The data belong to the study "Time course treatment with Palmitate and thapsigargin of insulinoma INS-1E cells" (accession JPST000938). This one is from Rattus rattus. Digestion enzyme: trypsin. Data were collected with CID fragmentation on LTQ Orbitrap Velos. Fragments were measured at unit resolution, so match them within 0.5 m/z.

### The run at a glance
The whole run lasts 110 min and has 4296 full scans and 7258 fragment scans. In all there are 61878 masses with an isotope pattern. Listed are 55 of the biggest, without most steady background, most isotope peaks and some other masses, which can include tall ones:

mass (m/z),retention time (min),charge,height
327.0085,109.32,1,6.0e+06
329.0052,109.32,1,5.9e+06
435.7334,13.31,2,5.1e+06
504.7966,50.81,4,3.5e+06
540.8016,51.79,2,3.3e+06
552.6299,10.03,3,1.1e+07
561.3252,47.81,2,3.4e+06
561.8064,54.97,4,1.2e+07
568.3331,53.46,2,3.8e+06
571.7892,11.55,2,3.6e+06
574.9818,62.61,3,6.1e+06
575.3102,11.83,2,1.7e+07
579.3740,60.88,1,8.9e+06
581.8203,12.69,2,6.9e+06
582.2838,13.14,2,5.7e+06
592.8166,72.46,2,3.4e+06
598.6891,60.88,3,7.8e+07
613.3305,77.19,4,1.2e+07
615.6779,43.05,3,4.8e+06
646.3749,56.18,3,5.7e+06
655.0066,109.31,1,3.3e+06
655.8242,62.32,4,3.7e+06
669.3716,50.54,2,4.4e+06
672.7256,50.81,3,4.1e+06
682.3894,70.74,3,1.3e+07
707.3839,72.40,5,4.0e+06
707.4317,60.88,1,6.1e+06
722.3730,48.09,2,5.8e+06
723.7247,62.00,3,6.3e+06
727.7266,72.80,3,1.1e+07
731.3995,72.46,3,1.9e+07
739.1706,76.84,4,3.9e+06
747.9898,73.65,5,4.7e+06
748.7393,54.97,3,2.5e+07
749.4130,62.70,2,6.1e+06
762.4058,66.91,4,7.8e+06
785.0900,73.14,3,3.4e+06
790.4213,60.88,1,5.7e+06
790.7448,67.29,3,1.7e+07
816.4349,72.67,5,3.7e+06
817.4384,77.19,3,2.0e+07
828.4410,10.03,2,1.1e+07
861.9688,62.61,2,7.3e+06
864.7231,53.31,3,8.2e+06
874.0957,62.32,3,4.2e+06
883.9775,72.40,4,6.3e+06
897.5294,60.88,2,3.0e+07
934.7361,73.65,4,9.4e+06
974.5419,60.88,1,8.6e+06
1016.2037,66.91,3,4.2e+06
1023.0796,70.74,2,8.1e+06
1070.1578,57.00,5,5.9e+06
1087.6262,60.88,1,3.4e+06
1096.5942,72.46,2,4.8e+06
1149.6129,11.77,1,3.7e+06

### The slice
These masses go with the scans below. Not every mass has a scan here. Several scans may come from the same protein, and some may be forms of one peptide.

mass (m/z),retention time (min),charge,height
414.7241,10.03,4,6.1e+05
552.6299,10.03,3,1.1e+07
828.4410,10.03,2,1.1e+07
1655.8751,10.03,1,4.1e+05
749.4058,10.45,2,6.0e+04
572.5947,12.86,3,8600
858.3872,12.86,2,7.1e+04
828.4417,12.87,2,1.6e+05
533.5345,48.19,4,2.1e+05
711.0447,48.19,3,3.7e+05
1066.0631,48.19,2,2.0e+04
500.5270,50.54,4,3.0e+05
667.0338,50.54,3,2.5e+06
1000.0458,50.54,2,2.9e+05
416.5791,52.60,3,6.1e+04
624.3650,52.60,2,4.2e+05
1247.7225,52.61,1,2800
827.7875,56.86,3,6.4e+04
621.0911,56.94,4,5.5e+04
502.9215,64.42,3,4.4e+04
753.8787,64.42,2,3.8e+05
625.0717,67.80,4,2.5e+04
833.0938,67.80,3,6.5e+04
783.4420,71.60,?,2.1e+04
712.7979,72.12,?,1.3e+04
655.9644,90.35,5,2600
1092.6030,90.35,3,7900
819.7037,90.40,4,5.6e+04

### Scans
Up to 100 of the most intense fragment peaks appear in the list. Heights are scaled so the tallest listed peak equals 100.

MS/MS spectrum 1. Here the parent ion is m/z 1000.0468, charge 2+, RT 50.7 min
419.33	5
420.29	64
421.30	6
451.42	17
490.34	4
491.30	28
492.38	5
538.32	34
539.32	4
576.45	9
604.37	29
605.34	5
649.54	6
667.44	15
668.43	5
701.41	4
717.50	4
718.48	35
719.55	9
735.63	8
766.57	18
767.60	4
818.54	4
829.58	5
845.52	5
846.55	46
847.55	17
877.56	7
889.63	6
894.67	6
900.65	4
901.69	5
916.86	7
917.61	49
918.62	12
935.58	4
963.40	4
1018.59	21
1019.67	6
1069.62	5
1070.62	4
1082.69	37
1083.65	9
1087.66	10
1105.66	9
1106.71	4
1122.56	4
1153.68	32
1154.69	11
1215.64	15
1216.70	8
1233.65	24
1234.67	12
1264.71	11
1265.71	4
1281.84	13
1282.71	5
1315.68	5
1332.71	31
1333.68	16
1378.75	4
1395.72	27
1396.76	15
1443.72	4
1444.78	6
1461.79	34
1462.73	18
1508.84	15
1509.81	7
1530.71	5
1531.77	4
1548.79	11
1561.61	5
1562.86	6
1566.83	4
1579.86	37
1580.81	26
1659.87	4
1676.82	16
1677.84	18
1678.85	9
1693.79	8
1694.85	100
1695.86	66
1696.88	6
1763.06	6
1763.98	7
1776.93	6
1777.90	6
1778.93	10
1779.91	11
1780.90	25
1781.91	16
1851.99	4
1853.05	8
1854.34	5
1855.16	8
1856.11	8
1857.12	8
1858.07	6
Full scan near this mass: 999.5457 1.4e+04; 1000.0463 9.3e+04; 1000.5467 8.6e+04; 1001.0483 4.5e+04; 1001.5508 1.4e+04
Assignment: (+304.21)-DALNQATSQVESK(+304.21) (confidence 0.99)
Source protein: Ribosome-binding protein 1 (Rrbp1, F1M853, Rattus norvegicus)
Marked peaks: 420.29 b1 | 917.61 b6 | 846.55 b5 | 1579.86 y12 | 1082.69 y7 | 718.48 b4 | 538.32 y2 | 1461.79 b11 | 1153.68 y8 | 1332.71 b10 | 604.37 b3 | 491.30 b2 | 1395.72 y10 | 1580.81 y12 iso1 | 1233.65 b9 | 1018.59 b7 | 766.57 y4 | 1462.73 b11 iso1 | 847.55 b5 iso1 | 451.42 y1 | 1333.68 b10 iso1 | 1215.64 b9-H2O | 1396.76 y10 iso1 | 667.44 y3 | 1508.84 y11 | 1281.84 y9 | 1234.67 b9 iso1 | 918.62 b6 iso1 | 1264.71 y9-NH3 | 1154.69 y8 iso1 | 1548.79 b12 | 1087.66 b8-H2O | 1083.65 y7 iso1 | 576.45 a3 | 1105.66 b8 | 719.55 b4 iso1 | 1509.81 y11 iso1 | 877.56 y5-NH3 | 889.63 a6 | 894.67 y5 | 1019.67 b7 iso1 | 1444.78 b11-NH3 | 1562.86 y12-NH3 | 421.30 b1 iso1 | 1282.71 y9 iso1 | 829.58 b5-NH3 | 668.43 y3 iso1 | 1530.71 b12-H2O | 605.34 b3 iso1 | 1315.68 b10-NH3 | 492.38 b2 iso1 | 539.32 y2 iso1 | 1443.72 b11-H2O | 1378.75 y10-NH3 | 1106.71 b8 iso1 | 767.60 y4 iso1 | 900.65 b6-NH3 | 701.41 b4-NH3 | 1265.71 y9-NH3 iso1 | 818.54 a5

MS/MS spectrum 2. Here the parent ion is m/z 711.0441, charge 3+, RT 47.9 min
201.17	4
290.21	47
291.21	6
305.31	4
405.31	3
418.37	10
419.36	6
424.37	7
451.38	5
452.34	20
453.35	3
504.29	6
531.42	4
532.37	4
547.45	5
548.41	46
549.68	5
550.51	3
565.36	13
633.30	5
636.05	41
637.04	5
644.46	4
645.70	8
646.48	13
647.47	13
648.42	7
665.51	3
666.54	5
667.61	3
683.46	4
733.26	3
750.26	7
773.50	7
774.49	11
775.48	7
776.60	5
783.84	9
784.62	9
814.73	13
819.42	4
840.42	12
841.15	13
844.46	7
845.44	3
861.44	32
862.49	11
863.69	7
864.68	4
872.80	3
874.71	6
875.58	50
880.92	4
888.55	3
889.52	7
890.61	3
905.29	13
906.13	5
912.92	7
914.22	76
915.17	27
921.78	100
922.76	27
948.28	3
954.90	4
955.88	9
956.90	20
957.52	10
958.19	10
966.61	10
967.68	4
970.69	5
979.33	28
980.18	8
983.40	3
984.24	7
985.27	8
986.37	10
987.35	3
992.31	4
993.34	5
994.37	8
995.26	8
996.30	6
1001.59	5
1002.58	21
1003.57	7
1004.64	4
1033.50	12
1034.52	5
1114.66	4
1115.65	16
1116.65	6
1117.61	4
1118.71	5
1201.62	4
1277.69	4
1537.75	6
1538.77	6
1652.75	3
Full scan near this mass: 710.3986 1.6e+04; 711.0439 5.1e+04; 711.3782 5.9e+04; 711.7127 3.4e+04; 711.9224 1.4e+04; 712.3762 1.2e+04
Assignment: (+304.21)-FLTK(+304.21)GDNNEVDDR (confidence 0.99)
Source protein: Signal peptidase complex catalytic subunit SEC11C (Sec11c, Q9WTR7, Rattus norvegicus)
Marked peaks: 921.78 b11 2+ | 290.21 y2 | 636.05 b6 2+ | 861.44 y7 | 979.33 b12 2+ | 452.34 b1 | 814.73 b9 2+ | 565.36 b2 | 840.42 y12 2+ | 1033.50 y9 | 862.49 y7 iso1 | 783.84 y11 2+ | 424.37 a1 | 504.29 y4 | 547.45 b2-H2O | 1034.52 y9 iso1 | 633.30 y5 | 666.54 b3 | 405.31 y3 | 453.35 b1 iso1

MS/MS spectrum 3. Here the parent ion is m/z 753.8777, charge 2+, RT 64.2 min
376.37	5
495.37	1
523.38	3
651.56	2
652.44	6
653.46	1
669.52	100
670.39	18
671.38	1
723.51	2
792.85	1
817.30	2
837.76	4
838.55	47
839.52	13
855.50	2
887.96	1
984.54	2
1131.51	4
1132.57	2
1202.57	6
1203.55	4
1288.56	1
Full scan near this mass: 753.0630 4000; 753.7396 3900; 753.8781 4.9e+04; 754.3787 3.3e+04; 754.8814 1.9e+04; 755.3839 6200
Assignment: (+304.21)-AFEADPFYSR (confidence 0.99)
Source protein: TRAF-type zinc finger domain-containing protein 1 (Trafd1, Q99MM4, Rattus norvegicus)
Marked peaks: 669.52 y5 | 838.55 b5 | 670.39 y5 iso1 | 839.52 b5 iso1 | 376.37 b1 | 1131.51 y9 | 523.38 b2 | 1132.57 y9 iso1 | 723.51 b4 | 855.50 y7 | 984.54 y8 | 495.37 a2

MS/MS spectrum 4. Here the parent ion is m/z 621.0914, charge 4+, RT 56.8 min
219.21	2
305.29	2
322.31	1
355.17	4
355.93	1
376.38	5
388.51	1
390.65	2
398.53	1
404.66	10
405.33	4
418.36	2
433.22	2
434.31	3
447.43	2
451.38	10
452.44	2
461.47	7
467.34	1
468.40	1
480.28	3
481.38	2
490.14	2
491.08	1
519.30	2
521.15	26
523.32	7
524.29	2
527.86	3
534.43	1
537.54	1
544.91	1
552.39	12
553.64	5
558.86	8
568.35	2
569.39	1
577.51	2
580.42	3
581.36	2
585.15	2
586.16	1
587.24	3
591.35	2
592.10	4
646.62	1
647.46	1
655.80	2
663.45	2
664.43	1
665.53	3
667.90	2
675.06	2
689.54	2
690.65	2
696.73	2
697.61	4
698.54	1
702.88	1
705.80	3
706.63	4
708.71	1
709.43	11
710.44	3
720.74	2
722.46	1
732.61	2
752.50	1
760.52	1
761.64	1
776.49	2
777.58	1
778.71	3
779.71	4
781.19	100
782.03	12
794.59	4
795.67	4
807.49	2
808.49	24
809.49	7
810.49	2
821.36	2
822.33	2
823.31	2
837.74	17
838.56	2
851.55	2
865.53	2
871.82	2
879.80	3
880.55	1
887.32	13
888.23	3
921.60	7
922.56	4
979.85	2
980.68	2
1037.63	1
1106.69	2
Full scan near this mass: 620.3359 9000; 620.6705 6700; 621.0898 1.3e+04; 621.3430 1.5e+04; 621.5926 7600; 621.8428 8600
Assignment: (+304.21)-AM(+15.99)GEVLPDEEQEK(+304.21)LLR (confidence 0.99)
Source protein: LAS1-like, ribosome biogenesis factor (Las1l, A0A096MJM8, Rattus norvegicus)
Marked peaks: 781.19 y10 2+ | 521.15 y10 3+ | 808.49 b5 | 837.74 y11 2+ | 887.32 y12 2+ | 552.39 a3 | 709.43 b4 | 809.49 b5 iso1 | 523.32 b2 | 921.60 b6 | 376.38 b1 | 922.56 b6 iso1 | 710.44 b4 iso1 | 580.42 b3 | 675.06 y8 2+ | 732.61 y9 2+ | 524.29 b2 iso1

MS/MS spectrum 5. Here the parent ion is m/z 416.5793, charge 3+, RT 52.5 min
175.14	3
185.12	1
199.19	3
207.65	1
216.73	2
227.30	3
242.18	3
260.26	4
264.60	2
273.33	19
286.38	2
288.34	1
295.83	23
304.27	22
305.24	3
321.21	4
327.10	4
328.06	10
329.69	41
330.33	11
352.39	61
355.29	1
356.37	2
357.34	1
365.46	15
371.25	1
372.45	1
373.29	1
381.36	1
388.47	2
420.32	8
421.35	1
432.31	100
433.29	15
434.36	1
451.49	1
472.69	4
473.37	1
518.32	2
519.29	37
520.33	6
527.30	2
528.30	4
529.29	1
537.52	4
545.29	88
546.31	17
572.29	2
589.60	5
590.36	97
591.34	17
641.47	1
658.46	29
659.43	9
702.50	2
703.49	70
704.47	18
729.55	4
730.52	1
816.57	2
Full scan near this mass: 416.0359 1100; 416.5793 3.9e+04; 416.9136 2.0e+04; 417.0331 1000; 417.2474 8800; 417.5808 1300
Assignment: (+304.21)-DVALLQER (confidence 0.99)
Source protein: Melanoma-associated antigen D1 (Maged1, Q9ES73, Rattus norvegicus)
Marked peaks: 432.31 y3 | 590.36 b3 | 545.29 y4 | 703.49 b4 | 352.39 b4 2+ | 329.69 y5 2+ | 519.29 b2 | 658.46 y5 | 295.83 b3 2+ | 304.27 y2 | 273.33 y4 2+ | 704.47 b4 iso1 | 546.31 y4 iso1 | 591.34 b3 iso1 | 365.46 y6 2+ | 433.29 y3 iso1 | 659.43 y5 iso1 | 420.32 b1 | 520.33 b2 iso1 | 537.52 b7 2+ | 729.55 y6 | 175.14 y1 | 216.73 y3 2+ | 421.35 b1 iso1 | 730.52 y6 iso1

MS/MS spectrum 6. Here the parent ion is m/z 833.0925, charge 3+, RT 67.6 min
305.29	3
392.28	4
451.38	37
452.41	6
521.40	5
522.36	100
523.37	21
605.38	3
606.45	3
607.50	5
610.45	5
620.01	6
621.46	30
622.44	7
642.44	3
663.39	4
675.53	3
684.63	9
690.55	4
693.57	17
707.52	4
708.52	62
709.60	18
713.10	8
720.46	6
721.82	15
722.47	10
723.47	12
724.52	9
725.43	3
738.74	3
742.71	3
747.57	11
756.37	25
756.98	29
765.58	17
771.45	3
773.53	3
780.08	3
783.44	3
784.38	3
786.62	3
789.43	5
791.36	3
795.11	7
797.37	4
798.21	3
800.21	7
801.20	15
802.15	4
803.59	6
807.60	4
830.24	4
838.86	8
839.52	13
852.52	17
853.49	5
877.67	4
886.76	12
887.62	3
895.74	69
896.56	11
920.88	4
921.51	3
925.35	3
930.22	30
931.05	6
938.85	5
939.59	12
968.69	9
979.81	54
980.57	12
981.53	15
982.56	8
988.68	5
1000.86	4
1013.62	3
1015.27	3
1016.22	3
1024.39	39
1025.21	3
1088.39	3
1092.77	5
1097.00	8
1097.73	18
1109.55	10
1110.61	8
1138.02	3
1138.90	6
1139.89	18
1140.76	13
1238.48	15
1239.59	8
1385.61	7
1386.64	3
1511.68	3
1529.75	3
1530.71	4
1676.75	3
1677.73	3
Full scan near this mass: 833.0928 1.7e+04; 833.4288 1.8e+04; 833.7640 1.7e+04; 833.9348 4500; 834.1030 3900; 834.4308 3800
Assignment: (+304.21)-SW(+31.99)IEEQEM(+15.99)GSFLSVAK(+304.21) (confidence 0.90)
Source protein: Cytosol aminopeptidase (Lap3, Q68FS4, Rattus norvegicus)
Marked peaks: 522.36 y2 | 895.74 b12 2+ | 708.52 y4 | 979.81 b14-H2O 2+ | 1024.39 b15 2+ | 451.38 y1 | 930.22 b13-H2O 2+ | 621.46 y3 | 756.37 b10-H2O 2+ | 523.37 y2 iso1 | 709.60 y4 iso1 | 693.57 b8 2+ | 765.58 b10 2+ | 852.52 b4 | 981.53 b5 | 721.82 b9 2+ | 1238.48 b7 | 723.47 b3 | 1109.55 b6 | 968.69 y6 | 684.63 b8-H2O 2+ | 838.86 b11 2+ | 982.56 b5 iso1 | 1239.59 b7 iso1 | 1110.61 b6 iso1 | 1385.61 b8 | 622.44 y3 iso1 | 803.59 y5-H2O | 452.41 y1 iso1 | 853.49 b4 iso1 | 610.45 b2 | 988.68 b14 2+ | 690.55 y4-H2O | 392.28 b1 | 1530.71 b10 iso1 | 1676.75 b11 | 1386.64 b8 iso1 | 1677.73 b11 iso1 | 1529.75 b10 | 1511.68 b10-H2O

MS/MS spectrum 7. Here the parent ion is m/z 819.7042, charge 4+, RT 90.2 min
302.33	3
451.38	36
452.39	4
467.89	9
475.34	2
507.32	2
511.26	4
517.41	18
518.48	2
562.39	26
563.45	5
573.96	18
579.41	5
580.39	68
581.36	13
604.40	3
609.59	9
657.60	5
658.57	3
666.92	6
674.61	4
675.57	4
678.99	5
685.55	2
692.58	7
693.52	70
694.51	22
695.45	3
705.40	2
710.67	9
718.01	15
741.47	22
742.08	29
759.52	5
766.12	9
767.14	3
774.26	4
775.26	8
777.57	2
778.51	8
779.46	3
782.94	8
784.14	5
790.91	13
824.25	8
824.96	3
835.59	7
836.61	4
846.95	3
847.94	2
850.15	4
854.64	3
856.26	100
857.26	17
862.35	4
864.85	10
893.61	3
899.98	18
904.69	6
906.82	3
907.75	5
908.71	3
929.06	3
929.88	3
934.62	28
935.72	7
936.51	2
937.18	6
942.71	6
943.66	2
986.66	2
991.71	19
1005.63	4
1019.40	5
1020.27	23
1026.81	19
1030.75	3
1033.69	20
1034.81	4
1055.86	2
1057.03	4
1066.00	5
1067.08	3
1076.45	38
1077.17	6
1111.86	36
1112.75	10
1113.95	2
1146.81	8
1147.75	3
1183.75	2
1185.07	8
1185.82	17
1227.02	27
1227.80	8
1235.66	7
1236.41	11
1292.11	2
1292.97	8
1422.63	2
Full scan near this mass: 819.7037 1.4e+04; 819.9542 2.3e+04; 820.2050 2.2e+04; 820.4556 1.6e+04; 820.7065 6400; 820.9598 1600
Assignment: (+304.21)-SDSLAGVVIADSEYPSRVAFTLLEK(+304.21) (confidence 0.99)
Source protein: Synaptobrevin homolog YKT6 (Ykt6, Q5EGY4, Rattus norvegicus)
Marked peaks: 856.26 b14 2+ or y12-NH3 2+ | 693.52 y3 | 580.39 y2 | 1076.45 b18 2+ | 1111.86 b19 2+ | 451.38 y1 | 934.62 b7 | 562.39 y2-H2O | 694.51 y3 iso1 | 1033.69 b8 | 1026.81 b17 2+ | 517.41 b8 2+ | 573.96 b9 2+ | 581.36 y2 iso1 | 864.85 y12 2+ | 609.59 b10 2+ | 710.67 b12 2+ | 766.12 b13-H2O 2+ | 467.89 b7 2+ | 782.94 y11 2+ | 778.51 b5 | 1185.07 b20 2+ | 1146.81 b9 | 835.59 b6 | 935.72 b7 iso1 | 1235.66 b21 2+ | 907.75 y5 | 563.45 y2-H2O iso1 | 675.57 y3-H2O | 452.39 y1 iso1 | 1034.81 b8 iso1 | 836.61 b6 iso1 | 1147.75 b9 iso1 | 779.46 b5 iso1 | 929.06 y13 2+ | 908.71 y5 iso1 | 507.32 b2

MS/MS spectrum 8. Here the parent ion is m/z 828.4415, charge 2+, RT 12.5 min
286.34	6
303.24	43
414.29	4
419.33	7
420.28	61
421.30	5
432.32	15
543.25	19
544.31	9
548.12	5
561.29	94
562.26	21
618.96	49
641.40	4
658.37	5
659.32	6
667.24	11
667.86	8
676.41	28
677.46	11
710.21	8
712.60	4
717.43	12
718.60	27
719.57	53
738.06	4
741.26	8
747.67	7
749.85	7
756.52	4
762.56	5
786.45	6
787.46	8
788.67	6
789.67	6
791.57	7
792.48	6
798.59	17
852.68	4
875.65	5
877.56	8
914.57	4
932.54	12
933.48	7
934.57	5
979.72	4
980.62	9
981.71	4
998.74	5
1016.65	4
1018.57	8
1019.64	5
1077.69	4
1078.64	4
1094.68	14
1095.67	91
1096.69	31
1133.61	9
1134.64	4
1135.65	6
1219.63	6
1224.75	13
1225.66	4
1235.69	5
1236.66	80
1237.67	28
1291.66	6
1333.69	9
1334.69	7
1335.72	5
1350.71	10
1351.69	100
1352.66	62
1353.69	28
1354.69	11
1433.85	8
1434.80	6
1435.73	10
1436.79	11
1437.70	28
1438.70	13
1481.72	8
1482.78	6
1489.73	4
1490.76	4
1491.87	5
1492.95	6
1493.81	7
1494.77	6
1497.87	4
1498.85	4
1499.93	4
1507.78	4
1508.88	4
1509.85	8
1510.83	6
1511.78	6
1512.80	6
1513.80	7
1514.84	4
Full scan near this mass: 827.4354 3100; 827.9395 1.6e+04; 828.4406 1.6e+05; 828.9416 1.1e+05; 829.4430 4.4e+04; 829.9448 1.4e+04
Assignment: (+304.21)-DK(+304.21)QDEEQR (confidence 0.99)
Source protein: Calreticulin (Calr, P18418, Rattus norvegicus)
Marked peaks: 561.29 y4 | 1095.67 b4 | 1236.66 y7 | 420.28 b1 | 618.96 y7 2+ | 303.24 y2 | 1096.69 b4 iso1 | 676.41 y5 | 1237.67 y7 iso1 | 562.26 y4 iso1 | 543.25 y4-H2O | 432.32 y3 | 1224.75 b5 | 677.46 y5 iso1 | 980.62 b3 | 1481.72 b7 | 787.46 y6-NH3 | 1219.63 y7-NH3 | 659.32 y5-NH3 | 1482.78 b7 iso1 | 786.45 y6-H2O | 658.37 y5-H2O | 421.30 b1 iso1 | 414.29 y3-H2O | 1078.64 b4-NH3 | 1077.69 b4-H2O | 852.68 b2 | 981.71 b3 iso1 | 1225.66 b5 iso1

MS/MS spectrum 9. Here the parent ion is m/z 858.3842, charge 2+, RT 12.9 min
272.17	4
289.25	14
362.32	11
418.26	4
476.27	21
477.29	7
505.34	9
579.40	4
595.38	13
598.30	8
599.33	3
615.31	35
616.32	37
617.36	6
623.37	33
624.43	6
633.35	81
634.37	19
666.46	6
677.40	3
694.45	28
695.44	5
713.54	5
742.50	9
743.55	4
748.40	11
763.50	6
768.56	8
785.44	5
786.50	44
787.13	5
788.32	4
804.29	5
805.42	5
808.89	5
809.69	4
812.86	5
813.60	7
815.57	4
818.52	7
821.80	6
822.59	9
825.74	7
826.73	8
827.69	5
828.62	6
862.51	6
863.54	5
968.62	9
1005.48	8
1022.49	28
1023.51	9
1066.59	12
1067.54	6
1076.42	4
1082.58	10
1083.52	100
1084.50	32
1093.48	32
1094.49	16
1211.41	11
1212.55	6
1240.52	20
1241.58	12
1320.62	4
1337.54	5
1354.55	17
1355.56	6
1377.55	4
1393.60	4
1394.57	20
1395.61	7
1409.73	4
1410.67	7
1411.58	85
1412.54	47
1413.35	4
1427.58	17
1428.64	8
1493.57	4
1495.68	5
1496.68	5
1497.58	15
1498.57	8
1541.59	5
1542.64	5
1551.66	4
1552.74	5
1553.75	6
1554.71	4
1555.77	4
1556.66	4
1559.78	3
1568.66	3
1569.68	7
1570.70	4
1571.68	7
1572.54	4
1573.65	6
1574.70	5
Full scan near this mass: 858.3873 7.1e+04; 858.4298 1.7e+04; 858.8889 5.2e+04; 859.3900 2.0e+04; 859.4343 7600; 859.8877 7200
Assignment: (+304.21)-GNFAC(+57.02)NDQSENR (confidence 0.99)
Source protein: SR-related CTD-associated factor 11 (Scaf11, A0A8I6GKB6, Rattus norvegicus)
Marked peaks: 1083.52 b7 | 633.35 y5 | 616.32 y5-NH3 | 615.31 y5-H2O | 623.37 b3 | 1084.50 b7 iso1 | 1093.48 y9 | 1022.49 y8 | 694.45 b4 | 476.27 b2 | 1240.52 y10 | 634.37 y5 iso1 | 1354.55 y11 | 1427.58 b10 | 1094.49 y9 iso1 | 289.25 y2 | 595.38 a3 | 1066.59 b7-NH3 | 1241.58 y10 iso1 | 362.32 b1 | 748.40 y6 | 505.34 y4 | 968.62 b6 | 1023.51 y8 iso1 | 1428.64 b10 iso1 | 1005.48 y8-NH3 | 477.29 b2 iso1 | 1410.67 b10-NH3 | 666.46 a4 | 617.36 y5-NH3 iso1 | 624.43 b3 iso1 | 862.51 y7 | 1067.54 b7-NH3 iso1 | 1355.56 y11 iso1 | 1337.54 y11-NH3 | 695.44 b4 iso1 | 1409.73 b10-H2O | 272.17 y2-NH3 | 418.26 y3 | 1076.42 y9-NH3 | 677.40 b4-NH3

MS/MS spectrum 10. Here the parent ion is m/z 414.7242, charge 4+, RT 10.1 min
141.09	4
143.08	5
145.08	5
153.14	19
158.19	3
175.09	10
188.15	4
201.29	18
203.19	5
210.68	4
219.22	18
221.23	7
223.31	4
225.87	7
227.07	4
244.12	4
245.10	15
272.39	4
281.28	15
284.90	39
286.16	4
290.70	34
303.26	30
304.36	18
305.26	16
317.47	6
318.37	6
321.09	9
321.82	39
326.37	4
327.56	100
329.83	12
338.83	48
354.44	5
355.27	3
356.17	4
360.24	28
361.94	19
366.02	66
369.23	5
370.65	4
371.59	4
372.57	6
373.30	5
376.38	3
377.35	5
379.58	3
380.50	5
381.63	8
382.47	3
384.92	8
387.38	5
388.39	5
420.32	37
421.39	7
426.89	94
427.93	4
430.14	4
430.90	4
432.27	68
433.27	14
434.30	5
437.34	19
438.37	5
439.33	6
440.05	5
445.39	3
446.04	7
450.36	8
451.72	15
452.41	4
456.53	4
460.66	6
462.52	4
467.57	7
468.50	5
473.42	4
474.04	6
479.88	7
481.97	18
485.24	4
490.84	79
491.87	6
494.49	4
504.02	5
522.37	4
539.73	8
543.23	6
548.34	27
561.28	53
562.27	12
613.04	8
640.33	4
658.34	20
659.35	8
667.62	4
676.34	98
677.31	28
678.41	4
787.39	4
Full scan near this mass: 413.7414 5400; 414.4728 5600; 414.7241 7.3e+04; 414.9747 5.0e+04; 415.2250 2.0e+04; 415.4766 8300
The same neutral mass as scan 8, in a different charge state, but 2 min earlier. The peaks in common include scan 8's b1, y2, y3, y4 and y5.
Assignment: (+304.21)-DK(+304.21)QDEEQR (confidence 0.99)
Source protein: Calreticulin (Calr, P18418, Rattus norvegicus)
Marked peaks: 676.34 y5 | 426.89 b2 2+ | 490.84 b3 2+ | 432.27 y3 | 561.28 y4 | 338.83 y5 2+ | 420.32 b1 | 303.26 y2 | 548.34 b4 2+ | 658.34 y5-H2O | 281.28 y4 2+ | 433.27 y3 iso1 | 329.83 y5-H2O 2+ | 562.27 y4 iso1 | 175.09 y1 | 659.35 y5-H2O iso1 | 421.39 b1 iso1

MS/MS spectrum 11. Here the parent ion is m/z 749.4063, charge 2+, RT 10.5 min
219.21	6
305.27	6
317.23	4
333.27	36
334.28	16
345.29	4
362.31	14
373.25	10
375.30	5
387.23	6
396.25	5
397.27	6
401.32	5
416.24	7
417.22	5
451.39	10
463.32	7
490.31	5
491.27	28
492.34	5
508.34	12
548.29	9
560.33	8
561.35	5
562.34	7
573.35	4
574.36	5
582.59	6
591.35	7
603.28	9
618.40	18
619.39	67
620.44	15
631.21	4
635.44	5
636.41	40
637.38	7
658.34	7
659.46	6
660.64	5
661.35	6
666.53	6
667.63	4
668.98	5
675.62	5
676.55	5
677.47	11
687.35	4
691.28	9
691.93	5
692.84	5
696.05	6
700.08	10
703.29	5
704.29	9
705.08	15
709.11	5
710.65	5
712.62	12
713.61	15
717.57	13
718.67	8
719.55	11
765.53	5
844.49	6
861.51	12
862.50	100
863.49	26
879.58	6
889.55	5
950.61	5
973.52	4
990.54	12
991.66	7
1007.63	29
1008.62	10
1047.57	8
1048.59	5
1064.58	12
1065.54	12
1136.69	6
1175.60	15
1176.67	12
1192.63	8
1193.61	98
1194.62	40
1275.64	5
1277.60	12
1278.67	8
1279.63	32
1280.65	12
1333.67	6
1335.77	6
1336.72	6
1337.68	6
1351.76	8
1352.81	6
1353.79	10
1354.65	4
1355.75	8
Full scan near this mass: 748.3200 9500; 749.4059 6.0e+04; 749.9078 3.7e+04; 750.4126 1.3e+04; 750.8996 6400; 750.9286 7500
Assignment: (+304.21)-GEGAQN(+0.98)QGK(+304.21) (confidence 0.98)
Source protein: Ribosome-binding protein 1 (Rrbp1, F1M853, Rattus norvegicus)
Marked peaks: 862.50 b6 | 619.39 b4 | 636.41 y3 | 1007.63 y7 | 491.27 b2 | 863.49 b6 iso1 | 618.40 y3-H2O | 620.44 b4 iso1 | 362.31 b1 | 990.54 b7 | 508.34 y2 | 861.51 y5-H2O | 1008.62 y7 iso1 | 451.39 y1 | 548.29 b3 | 1047.57 b8 | 591.35 a4 | 991.66 b7 iso1 | 463.32 a2 | 637.38 y3 iso1 | 1136.69 y8 | 844.49 b6-H2O | 879.58 y5 | 950.61 y6 | 1048.59 b8 iso1 | 490.31 y2-H2O | 492.34 b2 iso1 | 973.52 b7-NH3

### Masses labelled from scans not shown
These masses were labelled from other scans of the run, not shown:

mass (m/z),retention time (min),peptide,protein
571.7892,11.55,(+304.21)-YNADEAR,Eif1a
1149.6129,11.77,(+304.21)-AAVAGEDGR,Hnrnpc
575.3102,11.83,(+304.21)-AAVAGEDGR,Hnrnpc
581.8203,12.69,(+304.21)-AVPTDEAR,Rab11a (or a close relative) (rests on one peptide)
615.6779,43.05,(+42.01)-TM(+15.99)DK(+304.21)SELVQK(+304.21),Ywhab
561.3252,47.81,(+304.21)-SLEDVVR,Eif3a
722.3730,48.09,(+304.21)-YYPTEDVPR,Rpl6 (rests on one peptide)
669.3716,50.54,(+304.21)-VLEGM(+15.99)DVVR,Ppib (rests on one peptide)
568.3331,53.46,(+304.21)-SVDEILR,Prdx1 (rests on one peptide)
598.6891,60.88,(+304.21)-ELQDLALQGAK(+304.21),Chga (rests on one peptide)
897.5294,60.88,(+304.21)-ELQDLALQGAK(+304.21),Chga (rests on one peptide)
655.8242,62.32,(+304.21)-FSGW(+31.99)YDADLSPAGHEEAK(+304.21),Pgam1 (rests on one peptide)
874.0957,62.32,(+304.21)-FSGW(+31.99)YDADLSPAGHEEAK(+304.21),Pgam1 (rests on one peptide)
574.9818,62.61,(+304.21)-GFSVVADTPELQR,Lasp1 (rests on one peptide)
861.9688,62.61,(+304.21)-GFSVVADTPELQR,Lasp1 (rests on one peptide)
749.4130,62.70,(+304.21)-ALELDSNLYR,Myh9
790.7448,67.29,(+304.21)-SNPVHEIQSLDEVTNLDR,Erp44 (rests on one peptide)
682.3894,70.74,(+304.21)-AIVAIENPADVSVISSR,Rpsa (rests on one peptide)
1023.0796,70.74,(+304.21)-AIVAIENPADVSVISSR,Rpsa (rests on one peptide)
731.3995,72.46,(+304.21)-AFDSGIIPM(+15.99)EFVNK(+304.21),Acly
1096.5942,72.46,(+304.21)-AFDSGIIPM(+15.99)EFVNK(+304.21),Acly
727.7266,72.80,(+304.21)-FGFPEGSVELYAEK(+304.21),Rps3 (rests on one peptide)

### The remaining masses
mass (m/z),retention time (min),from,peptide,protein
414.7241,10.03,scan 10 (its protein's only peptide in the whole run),(+304.21)-DK(+304.21)QDEEQR,Calr (rests on one peptide)
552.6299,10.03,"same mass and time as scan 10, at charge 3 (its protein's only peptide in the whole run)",(+304.21)-DK(+304.21)QDEEQR,Calr (rests on one peptide)
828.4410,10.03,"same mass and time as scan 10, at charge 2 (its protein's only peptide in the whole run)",(+304.21)-DK(+304.21)QDEEQR,Calr (rests on one peptide)
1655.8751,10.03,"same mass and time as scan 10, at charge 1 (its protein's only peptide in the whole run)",(+304.21)-DK(+304.21)QDEEQR,Calr (rests on one peptide)
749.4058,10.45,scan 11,(+304.21)-GEGAQN(+0.98)QGK(+304.21),Rrbp1
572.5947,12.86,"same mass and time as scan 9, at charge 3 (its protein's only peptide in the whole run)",(+304.21)-GNFAC(+57.02)NDQSENR,Scaf11 (rests on one peptide)
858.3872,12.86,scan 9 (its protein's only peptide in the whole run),(+304.21)-GNFAC(+57.02)NDQSENR,Scaf11 (rests on one peptide)
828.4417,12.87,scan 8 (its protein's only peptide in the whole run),(+304.21)-DK(+304.21)QDEEQR,Calr (rests on one peptide)
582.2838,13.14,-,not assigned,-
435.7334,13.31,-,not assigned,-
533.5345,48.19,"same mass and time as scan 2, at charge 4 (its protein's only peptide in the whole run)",(+304.21)-FLTK(+304.21)GDNNEVDDR,Sec11c (rests on one peptide)
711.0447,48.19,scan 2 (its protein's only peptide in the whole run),(+304.21)-FLTK(+304.21)GDNNEVDDR,Sec11c (rests on one peptide)
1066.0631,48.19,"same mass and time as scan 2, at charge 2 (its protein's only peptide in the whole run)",(+304.21)-FLTK(+304.21)GDNNEVDDR,Sec11c (rests on one peptide)
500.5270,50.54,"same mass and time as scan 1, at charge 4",(+304.21)-DALNQATSQVESK(+304.21),Rrbp1
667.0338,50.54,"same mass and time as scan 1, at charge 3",(+304.21)-DALNQATSQVESK(+304.21),Rrbp1
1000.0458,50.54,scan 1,(+304.21)-DALNQATSQVESK(+304.21),Rrbp1
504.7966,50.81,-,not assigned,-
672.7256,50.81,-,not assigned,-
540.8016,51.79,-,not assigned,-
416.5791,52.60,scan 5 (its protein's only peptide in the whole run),(+304.21)-DVALLQER,Maged1 (rests on one peptide)
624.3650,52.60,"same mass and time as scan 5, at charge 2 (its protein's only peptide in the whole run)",(+304.21)-DVALLQER,Maged1 (rests on one peptide)
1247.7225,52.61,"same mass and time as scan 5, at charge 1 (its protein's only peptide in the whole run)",(+304.21)-DVALLQER,Maged1 (rests on one peptide)
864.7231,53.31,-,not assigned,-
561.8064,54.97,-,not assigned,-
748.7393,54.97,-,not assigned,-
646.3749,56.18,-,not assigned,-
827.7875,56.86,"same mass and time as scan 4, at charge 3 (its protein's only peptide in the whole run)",(+304.21)-AM(+15.99)GEVLPDEEQEK(+304.21)LLR,Las1l (rests on one peptide)
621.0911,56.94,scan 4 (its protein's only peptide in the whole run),(+304.21)-AM(+15.99)GEVLPDEEQEK(+304.21)LLR,Las1l (rests on one peptide)
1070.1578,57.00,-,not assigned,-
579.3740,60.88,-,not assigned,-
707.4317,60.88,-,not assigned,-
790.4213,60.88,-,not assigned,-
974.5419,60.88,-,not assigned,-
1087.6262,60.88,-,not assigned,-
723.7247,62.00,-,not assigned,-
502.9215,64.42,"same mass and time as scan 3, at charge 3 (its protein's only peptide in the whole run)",(+304.21)-AFEADPFYSR,Trafd1 (rests on one peptide)
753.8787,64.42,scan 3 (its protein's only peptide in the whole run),(+304.21)-AFEADPFYSR,Trafd1 (rests on one peptide)
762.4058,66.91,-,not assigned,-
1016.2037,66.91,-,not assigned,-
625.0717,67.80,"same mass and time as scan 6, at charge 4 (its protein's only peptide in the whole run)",(+304.21)-SW(+31.99)IEEQEM(+15.99)GSFLSVAK(+304.21),Lap3 (rests on one peptide)
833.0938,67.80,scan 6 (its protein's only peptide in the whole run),(+304.21)-SW(+31.99)IEEQEM(+15.99)GSFLSVAK(+304.21),Lap3 (rests on one peptide)
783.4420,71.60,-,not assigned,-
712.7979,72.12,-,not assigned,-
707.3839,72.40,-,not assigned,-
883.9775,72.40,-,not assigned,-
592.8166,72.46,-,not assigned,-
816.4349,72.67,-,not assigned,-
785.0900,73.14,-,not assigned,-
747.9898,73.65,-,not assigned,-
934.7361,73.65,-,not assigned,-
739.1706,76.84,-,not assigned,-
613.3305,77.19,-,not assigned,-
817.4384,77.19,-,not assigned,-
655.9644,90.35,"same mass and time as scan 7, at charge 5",(+304.21)-SDSLAGVVIADSEYPSRVAFTLLEK(+304.21),Ykt6
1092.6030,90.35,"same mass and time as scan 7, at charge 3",(+304.21)-SDSLAGVVIADSEYPSRVAFTLLEK(+304.21),Ykt6
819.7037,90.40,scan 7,(+304.21)-SDSLAGVVIADSEYPSRVAFTLLEK(+304.21),Ykt6
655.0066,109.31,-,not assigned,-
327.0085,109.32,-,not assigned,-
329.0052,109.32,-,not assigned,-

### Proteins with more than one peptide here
- Scans 1 and 11: 2 peptides of Ribosome-binding protein 1 (Rrbp1, F1M853, Rattus norvegicus). These scans cover residues 271-279 and 857-869 of its 1453 residues.